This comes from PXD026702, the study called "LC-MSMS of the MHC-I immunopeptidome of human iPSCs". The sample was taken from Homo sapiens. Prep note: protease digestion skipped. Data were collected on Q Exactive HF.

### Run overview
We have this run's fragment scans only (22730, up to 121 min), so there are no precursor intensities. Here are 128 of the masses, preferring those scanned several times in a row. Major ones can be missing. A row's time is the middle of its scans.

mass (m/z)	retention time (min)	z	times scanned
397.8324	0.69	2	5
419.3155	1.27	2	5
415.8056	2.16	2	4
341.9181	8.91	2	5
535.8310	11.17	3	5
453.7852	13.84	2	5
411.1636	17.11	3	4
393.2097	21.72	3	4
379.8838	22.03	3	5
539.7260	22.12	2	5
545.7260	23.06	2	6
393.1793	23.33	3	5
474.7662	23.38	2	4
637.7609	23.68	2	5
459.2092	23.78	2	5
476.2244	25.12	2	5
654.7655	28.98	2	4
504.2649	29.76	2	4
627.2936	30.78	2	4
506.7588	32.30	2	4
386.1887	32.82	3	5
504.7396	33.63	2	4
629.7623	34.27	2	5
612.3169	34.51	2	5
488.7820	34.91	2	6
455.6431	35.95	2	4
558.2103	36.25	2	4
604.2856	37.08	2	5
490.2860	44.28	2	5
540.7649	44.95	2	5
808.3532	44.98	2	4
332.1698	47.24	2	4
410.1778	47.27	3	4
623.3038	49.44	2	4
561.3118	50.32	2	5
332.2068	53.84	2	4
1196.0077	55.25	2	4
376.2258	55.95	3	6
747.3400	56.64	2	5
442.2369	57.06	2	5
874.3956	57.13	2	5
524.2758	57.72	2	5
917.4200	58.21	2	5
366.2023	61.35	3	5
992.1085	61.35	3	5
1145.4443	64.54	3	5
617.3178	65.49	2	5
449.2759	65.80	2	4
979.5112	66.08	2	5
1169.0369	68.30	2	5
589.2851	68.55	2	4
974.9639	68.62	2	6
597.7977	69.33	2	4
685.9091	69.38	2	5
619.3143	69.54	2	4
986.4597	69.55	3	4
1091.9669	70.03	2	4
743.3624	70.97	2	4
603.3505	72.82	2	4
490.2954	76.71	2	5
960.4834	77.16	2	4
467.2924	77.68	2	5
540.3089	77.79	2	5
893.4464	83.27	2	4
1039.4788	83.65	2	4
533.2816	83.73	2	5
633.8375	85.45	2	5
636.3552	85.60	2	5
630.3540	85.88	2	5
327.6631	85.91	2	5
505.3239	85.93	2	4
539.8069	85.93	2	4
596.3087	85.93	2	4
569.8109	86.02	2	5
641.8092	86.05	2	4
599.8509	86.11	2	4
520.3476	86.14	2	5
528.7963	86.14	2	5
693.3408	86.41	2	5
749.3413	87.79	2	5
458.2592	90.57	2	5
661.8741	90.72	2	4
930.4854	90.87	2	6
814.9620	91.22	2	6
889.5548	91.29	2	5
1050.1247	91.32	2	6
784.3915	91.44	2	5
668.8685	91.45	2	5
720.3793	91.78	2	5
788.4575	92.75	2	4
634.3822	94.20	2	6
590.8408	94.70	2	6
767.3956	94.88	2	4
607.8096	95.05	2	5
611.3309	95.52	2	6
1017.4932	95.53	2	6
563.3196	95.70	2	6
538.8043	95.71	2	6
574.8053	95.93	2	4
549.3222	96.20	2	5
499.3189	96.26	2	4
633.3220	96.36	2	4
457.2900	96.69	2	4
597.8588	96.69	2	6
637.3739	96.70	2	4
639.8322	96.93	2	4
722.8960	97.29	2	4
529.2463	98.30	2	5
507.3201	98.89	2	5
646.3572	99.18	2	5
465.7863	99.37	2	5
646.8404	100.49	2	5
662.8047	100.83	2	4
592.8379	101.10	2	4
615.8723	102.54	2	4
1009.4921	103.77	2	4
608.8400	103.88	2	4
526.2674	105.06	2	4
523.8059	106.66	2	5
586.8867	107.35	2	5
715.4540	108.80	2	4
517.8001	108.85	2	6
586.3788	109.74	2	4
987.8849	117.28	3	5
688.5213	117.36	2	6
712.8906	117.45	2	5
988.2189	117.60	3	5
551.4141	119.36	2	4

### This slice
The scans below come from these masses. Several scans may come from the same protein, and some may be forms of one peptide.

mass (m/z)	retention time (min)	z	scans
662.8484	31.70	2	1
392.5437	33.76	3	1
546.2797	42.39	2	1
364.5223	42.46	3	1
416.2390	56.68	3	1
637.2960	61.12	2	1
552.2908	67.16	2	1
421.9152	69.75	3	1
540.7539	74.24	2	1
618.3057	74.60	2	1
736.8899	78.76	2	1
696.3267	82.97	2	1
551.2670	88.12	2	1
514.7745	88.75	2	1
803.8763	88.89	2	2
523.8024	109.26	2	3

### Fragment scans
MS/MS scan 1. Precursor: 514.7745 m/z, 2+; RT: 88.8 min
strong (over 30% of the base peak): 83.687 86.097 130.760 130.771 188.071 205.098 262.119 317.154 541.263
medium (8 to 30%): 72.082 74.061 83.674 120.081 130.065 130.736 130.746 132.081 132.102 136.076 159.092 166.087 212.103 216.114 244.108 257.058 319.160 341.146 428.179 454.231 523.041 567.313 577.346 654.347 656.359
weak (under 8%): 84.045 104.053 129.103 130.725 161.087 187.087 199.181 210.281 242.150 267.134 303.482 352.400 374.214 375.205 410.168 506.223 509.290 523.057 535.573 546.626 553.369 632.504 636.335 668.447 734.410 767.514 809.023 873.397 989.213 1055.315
Leading candidate: SPNELILGW
Confidence: 99%
Protein: Eukaryotic translation initiation factor 3 subunit F (EIF3F, O00303)
Labelled peaks:
y_1 +W	205.10
y_2 +G	262.12
y_3 +L	375.21
b_4	428.18
b_5 +L	541.26
b_6 +I	654.35
y_1-H2O	187.09
y_2-H2O	244.11
b_4-H2O	410.17
b_6-H2O	636.34
internal PNE	341.15
internal PNEL	454.23
internal PNELI	567.31
E-H2O immonium	84.05
L/I immonium	86.10
W immonium	159.09

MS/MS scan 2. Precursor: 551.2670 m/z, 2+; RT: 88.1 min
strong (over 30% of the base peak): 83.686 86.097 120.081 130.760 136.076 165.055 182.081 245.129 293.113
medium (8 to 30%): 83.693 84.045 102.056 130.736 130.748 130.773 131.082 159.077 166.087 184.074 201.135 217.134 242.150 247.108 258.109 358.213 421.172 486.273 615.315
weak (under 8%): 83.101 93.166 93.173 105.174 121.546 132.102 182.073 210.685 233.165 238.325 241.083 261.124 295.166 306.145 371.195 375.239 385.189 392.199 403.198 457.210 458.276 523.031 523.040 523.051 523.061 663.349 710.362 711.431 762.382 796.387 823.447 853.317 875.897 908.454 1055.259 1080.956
Leading candidate: SAFPFLQEY
Confidence: 99%
Protein: Glutathione S-transferase A4 (GSTA4, O15217)
Labelled peaks:
y_1 +Y	182.08
y_6	796.39
b_2 +SA	159.08
b_3 +F	306.15
b_4 +P	403.20
b_6 +FL	663.35
y_2-H2O	293.11
y_3-H2O	421.17
b_4-H2O	385.19
a_2	131.08
internal FP-CO	217.13
internal LQ	242.15
internal FP	245.13
internal QE	258.11
internal PFL	358.21
internal LQE	371.20
internal FPF	392.20
internal PFLQ	486.27
internal PFLQE	615.32
E-H2O immonium	84.05
L/I immonium	86.10
E immonium	102.06
F immonium	120.08
Y immonium	136.08

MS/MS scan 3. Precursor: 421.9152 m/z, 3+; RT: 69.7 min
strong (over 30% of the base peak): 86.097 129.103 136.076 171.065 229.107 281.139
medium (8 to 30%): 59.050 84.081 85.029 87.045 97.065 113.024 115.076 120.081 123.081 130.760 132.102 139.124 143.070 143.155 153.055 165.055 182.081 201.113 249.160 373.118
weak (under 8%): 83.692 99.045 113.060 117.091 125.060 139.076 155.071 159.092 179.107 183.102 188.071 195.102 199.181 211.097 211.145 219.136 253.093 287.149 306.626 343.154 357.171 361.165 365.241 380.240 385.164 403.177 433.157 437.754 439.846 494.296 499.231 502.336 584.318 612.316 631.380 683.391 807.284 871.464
Leading candidate: YLLDKETLRL
Confidence: 95%
Protein: Protein zer-1 homolog (ZER1, Q7Z7L7)
Labelled peaks:
y_1 +L	132.10
y_4 +TLR	502.34
y_5 +E	631.38
y_6²⁺ +K	380.24
y_7²⁺ +D	437.75
y_8²⁺ +L	494.30
a_2	249.16
K-NH3 immonium	84.08
L/I immonium	86.10
Y immonium	136.08

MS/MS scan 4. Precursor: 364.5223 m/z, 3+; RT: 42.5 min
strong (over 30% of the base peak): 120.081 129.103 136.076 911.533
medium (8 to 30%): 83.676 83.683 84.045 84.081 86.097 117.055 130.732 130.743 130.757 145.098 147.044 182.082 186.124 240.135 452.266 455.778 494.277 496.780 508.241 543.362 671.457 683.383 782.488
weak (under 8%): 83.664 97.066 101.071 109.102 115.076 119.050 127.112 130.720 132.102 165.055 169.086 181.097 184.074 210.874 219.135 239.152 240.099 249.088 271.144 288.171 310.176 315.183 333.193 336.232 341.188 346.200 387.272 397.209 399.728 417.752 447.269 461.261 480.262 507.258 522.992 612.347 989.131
Leading candidate: GKFFSQKSY
Confidence: 99%
Protein: RB-associated KRAB zinc finger protein (RBAK, Q9NYW8)
Labelled peaks:
y_1 +Y	182.08
y_3 +KS	397.21
b_2 +GK	186.12
b_3 +F	333.19
b_4 +F	480.26
y_4-H2O	507.26
y_4-NH3	508.24
b_3-H2O	315.18
a_4	452.27
Q-NH3 immonium	84.05
K-NH3 immonium	84.08
Q immonium	101.07
F immonium	120.08
Y immonium	136.08

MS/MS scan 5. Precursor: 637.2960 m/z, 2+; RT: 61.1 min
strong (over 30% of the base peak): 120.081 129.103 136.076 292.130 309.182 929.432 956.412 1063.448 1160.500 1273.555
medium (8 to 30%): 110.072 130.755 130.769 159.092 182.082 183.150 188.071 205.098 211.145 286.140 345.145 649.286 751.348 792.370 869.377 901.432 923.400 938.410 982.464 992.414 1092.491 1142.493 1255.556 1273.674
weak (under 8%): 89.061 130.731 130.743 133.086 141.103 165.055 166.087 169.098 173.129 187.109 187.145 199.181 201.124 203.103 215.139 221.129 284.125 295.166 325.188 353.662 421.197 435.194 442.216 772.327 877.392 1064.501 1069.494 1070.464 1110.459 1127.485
Leading candidate: LPADVEHGYSW
Confidence: 99%
Protein: Transmembrane protein 178A (TMEM178A, Q8NBL3)
Labelled peaks:
y_1 +W	205.10
y_2 +S	292.13
y_7	877.39
y_8 +D	992.41
y_9 +A	1063.45
y_10 +P	1160.50
b_2 +LP	211.15
b_9	982.46
b_10 +S	1069.49
y_10-H2O	1142.49
a_2	183.15
internal PAD	284.13
internal ADV	286.14
H immonium	110.07
Y immonium	136.08
W immonium	159.09

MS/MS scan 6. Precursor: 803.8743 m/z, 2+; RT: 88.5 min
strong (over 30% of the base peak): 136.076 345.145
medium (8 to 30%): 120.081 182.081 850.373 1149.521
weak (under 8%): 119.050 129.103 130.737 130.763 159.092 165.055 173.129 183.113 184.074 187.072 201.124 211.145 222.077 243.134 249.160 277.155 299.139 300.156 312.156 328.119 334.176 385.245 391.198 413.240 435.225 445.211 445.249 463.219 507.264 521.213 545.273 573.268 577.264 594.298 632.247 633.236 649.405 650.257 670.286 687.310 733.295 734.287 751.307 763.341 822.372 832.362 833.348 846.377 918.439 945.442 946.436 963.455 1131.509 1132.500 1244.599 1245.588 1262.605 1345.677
Leading candidate: VTEGWNYIEGLYY
Confidence: 99%
Protein: Potassium channel subfamily K member 5 (KCNK5, O95279)
Labelled peaks:
y_1 +Y	182.08
y_2 +Y	345.15
b_2 +VT	201.12
b_5 +EGW	573.27
b_6 +N	687.31
b_7 +Y	850.37
b_8 +I	963.46
b_10 +EG	1149.52
b_11 +L	1262.61
b_2-H2O	183.11
b_3-H2O	312.16
b_6-NH3	670.29
b_7-H2O	832.36
b_7-NH3	833.35
b_8-H2O	945.44
b_8-NH3	946.44
b_10-H2O	1131.51
b_10-NH3	1132.50
b_11-H2O	1244.60
b_11-NH3	1245.59
a_2	173.13
a_5	545.27
internal EG	187.07
internal IE	243.13
internal YI-CO	249.16
internal YI	277.16
internal IEG	300.16
internal GLY	334.18
internal NYI	391.20
internal IEGL	413.24
internal YIEG	463.22
internal GWNY	521.21
Y immonium	136.08
W immonium	159.09

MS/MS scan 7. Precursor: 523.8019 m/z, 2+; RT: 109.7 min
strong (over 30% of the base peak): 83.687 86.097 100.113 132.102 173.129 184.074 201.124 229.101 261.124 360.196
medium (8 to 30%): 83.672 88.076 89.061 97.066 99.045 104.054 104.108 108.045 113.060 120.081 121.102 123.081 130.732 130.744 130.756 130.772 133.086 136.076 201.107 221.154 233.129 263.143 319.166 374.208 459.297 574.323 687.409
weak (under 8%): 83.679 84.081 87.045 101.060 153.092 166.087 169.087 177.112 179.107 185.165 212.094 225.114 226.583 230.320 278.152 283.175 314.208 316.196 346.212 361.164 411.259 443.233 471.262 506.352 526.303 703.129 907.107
Leading candidate: SLLPYLPML
Confidence: 99%
Protein: Transformation/transcription domain-associated protein (TRRAP, Q9Y4A5)
Labelled peaks:
y_1 +L	132.10
y_2 +M	263.14
y_3 +P	360.20
b_2 +SL	201.12
b_3 +L	314.21
b_4 +P	411.26
b_5 +Y	574.32
b_6 +L	687.41
a_2	173.13
internal LPY	374.21
internal PYLP	471.26
L/I immonium	86.10
M immonium	104.05
Y immonium	136.08

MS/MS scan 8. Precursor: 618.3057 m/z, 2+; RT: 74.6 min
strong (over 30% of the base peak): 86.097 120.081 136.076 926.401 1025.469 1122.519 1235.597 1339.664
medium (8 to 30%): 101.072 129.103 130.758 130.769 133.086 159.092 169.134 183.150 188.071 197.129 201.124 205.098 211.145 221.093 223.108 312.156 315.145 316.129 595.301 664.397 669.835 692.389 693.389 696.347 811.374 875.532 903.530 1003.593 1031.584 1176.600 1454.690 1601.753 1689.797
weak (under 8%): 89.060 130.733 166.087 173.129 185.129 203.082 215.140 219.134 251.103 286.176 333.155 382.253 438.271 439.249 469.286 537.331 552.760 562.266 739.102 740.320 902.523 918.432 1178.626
Leading candidate: LPVDDTSFRW
Confidence: 99%
Protein: Fatty acid synthase (FASN, P49327)
Labelled peaks:
y_1 +W	205.10
y_4 +SFR	595.30
y_5 +T	696.35
y_6 +D	811.37
y_7 +D	926.40
y_8 +V	1025.47
y_9 +P	1122.52
b_2 +LP	211.15
y_9-H2O²⁺	552.76
a_2	183.15
internal PV-CO	169.13
internal PV	197.13
internal PVD	312.16
L/I immonium	86.10
F immonium	120.08
W immonium	159.09

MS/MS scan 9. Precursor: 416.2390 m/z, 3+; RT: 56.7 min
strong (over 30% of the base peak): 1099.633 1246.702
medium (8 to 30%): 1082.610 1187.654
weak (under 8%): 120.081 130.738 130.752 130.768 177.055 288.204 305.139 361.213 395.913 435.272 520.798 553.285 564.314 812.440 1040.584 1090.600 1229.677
Leading candidate: RQREIEIRF
Confidence: 90%
Protein: Holliday junction recognition protein (HJURP, Q8NCD3)
Labelled peaks:
y_3 +IRF	435.27
y_4 +E	564.31
y_8	1090.60
b_6	812.44
b_4-NH3	553.29
precursor	1246.70
F immonium	120.08

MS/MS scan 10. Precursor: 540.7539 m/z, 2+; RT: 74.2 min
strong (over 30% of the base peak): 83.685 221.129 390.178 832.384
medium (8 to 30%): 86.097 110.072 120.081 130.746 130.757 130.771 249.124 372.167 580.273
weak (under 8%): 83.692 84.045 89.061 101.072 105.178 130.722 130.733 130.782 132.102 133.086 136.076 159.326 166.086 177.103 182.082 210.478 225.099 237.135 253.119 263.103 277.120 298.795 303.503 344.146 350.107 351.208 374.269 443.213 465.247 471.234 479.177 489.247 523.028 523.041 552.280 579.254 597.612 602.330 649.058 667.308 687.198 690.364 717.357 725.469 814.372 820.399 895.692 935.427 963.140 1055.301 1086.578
Leading candidate: TFDDIVHSF
Confidence: 99%
Protein: Fatty acid synthase (FASN, P49327)
Labelled peaks:
y_1 +F	166.09
y_2 +S	253.12
y_3 +H	390.18
y_4 +V	489.25
y_5 +I	602.33
y_6 +D	717.36
y_7 +D	832.38
b_2 +TF	249.12
b_4 +DD	479.18
y_3-H2O	372.17
y_4-H2O	471.23
y_7-H2O	814.37
a_2	221.13
internal HS	225.10
internal VH	237.14
internal FD	263.10
internal DDI	344.15
internal DDIV	443.21
internal DIVH	465.25
L/I immonium	86.10
H immonium	110.07
F immonium	120.08

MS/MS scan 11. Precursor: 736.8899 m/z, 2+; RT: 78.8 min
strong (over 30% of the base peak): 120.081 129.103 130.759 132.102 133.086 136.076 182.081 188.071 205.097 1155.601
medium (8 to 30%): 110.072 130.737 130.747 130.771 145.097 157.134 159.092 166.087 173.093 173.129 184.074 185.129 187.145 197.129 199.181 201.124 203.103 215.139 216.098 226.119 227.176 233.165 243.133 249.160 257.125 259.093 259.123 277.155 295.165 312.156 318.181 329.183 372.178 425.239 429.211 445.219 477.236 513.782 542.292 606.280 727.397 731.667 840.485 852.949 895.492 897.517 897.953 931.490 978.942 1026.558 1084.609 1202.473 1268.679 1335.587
Leading candidate: TAQQINKLEELW
Confidence: 99%
Protein: Regulator of nonsense transcripts 1 (UPF1, Q92900)
Labelled peaks:
y_1 +W	205.10
y_2 +L	318.18
y_7	931.49
b_2 +TA	173.09
b_4 +QQ	429.21
b_5 +I	542.29
b_8 +NKL	897.52
b_9 +E	1026.56
b_9²⁺	513.78
b_10 +E	1155.60
b_11 +L	1268.68
a_2	145.10
internal LEE	372.18
W immonium	159.09

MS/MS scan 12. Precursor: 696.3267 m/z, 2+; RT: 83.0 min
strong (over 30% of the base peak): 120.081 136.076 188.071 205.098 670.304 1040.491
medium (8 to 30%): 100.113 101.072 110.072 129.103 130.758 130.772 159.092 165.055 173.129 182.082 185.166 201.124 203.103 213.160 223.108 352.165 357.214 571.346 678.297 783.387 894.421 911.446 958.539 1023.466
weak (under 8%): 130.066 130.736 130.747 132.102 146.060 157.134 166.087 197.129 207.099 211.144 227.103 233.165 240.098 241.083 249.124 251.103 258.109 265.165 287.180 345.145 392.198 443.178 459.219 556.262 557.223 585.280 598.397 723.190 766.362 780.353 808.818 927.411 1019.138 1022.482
Leading candidate: LPESENLQEFW
Confidence: 99%
Protein: Fatty acid synthase (FASN, P49327)
Labelled peaks:
y_1 +W	205.10
y_2 +F	352.17
b_2 +LP	211.14
b_5 +ESE	556.26
b_6 +N	670.30
b_7 +L	783.39
b_8 +Q	911.45
b_9 +E	1040.49
b_7-NH3	766.36
b_8-NH3	894.42
b_9-H2O	1022.48
b_9-NH3	1023.47
internal PESE	443.18
internal PESEN	557.22
Q immonium	101.07
F immonium	120.08
W immonium	159.09

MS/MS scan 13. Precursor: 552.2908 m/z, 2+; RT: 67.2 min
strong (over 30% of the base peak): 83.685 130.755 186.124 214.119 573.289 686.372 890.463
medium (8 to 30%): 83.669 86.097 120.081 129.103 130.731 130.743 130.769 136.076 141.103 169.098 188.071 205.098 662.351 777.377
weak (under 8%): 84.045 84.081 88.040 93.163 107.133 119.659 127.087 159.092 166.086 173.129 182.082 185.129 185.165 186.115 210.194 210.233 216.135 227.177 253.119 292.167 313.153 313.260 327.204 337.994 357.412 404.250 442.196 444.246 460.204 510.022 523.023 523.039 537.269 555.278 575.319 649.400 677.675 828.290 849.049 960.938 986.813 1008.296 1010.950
Leading candidate: NVIDSKELW
Confidence: 99%
Protein: Mdm2-binding protein (MTBP, Q96DY7)
Labelled peaks:
y_1 +W	205.10
y_4 +KEL	575.32
y_5 +S	662.35
y_6 +D	777.38
y_7 +I	890.46
b_2 +NV	214.12
b_3 +I	327.20
a_2	186.12
internal SK	216.14
internal IDSK	444.25
internal DSKE	460.20
E-H2O immonium	84.05
K-NH3 immonium	84.08
L/I immonium	86.10
D immonium	88.04
W immonium	159.09

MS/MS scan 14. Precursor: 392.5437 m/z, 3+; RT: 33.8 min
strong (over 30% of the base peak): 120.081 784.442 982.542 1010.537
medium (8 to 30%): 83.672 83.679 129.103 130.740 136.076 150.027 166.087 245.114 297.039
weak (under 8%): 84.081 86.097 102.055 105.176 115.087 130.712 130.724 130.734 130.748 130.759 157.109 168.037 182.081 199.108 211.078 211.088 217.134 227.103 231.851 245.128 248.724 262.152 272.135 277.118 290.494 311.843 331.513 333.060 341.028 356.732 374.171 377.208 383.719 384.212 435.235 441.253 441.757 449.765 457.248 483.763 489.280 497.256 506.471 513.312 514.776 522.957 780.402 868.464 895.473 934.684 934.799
Leading candidate: RLKDRDPEF
Confidence: 99%
Protein: Nucleolar complex protein 2 homolog (NOC2L, Q9Y3T9)
Labelled peaks:
y_1 +F	166.09
b_4	513.31
b_6 +RD	784.44
b_7²⁺ +P	441.25
b_8 +E	1010.54
y_2-H2O	277.12
y_3-H2O	374.17
b_6-H2O²⁺	383.72
b_6-NH3²⁺	384.21
b_8-NH3²⁺	497.26
a_8	982.54
internal PE-CO	199.11
internal PE	227.10
internal DR	272.14
K-NH3 immonium	84.08
L/I immonium	86.10
E immonium	102.06
F immonium	120.08

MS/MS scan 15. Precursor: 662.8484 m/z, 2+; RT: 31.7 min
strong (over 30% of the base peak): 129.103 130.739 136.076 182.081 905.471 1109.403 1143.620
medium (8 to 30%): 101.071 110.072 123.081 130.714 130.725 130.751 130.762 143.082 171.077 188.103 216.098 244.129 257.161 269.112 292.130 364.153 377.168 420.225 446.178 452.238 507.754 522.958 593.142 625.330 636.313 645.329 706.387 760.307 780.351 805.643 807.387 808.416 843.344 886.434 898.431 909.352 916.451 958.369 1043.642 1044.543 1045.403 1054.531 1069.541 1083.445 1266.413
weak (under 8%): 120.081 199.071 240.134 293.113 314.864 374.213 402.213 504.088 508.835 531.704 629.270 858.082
Leading candidate: KQYPPNTSKVY
Confidence: 99%
Protein: Nicotinamide phosphoribosyltransferase (NAMPT, P43490)
Labelled peaks:
y_1 +Y	182.08
y_7	808.42
y_8 +P	905.47
b_2 +KQ	257.16
b_3 +Y	420.23
b_8	916.45
b_9 +K	1044.54
b_10 +V	1143.62
b_2-NH3	240.13
b_3-H2O	402.21
internal PPNTSK	625.33
Q immonium	101.07
Y immonium	136.08

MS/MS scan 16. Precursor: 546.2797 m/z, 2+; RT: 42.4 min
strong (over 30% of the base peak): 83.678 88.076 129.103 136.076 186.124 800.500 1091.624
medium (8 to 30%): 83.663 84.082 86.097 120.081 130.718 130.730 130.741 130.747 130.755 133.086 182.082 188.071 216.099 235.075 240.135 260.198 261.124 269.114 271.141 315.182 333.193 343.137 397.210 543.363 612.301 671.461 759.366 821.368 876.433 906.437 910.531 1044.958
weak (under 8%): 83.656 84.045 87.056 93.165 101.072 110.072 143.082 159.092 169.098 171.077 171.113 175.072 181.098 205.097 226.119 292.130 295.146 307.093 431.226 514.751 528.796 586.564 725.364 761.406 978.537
The same neutral mass as scan 4, in a different charge state and at about the same time. Shared peaks include that scan's b_2, b_3, y_1 and y_3.
Leading candidate: GKFFSQKSY
Confidence: 99%
Protein: RB-associated KRAB zinc finger protein (RBAK, Q9NYW8)
Labelled peaks:
y_1 +Y	182.08
y_2 +S	269.11
y_3 +K	397.21
y_5 +SQ	612.30
y_6 +F	759.37
y_7 +F	906.44
b_2 +GK	186.12
b_3 +F	333.19
b_2-NH3	169.10
b_3-H2O	315.18
internal SQKS	431.23
Q-NH3 immonium	84.05
K-NH3 immonium	84.08
Q immonium	101.07
F immonium	120.08
Y immonium	136.08

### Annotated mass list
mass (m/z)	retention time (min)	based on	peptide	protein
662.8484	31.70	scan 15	KQYPPNTSKVY	NAMPT
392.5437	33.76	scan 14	RLKDRDPEF	NOC2L
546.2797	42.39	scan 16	GKFFSQKSY	RBAK
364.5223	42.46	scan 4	GKFFSQKSY	RBAK
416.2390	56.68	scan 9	RQREIEIRF	HJURP
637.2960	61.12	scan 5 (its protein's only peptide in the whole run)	LPADVEHGYSW	TMEM178A (rests on one peptide)
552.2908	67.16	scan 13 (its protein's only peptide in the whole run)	NVIDSKELW	MTBP (rests on one peptide)
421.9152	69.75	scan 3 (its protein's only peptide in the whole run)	YLLDKETLRL	ZER1 (rests on one peptide)
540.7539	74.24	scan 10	TFDDIVHSF	FASN
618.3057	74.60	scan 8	LPVDDTSFRW	FASN
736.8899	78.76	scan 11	TAQQINKLEELW	UPF1
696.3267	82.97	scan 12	LPESENLQEFW	FASN
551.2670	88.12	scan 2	SAFPFLQEY	GSTA4
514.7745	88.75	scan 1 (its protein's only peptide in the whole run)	SPNELILGW	EIF3F (rests on one peptide)
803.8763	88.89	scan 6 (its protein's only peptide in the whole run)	VTEGWNYIEGLYY	KCNK5 (rests on one peptide)
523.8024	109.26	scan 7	SLLPYLPML	TRRAP

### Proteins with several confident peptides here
- Scans 8, 10 and 12: 3 peptides of Fatty acid synthase (FASN, P49327). These scans cover residues 13-23, 545-553 and 1415-1424 of its 2511 residues.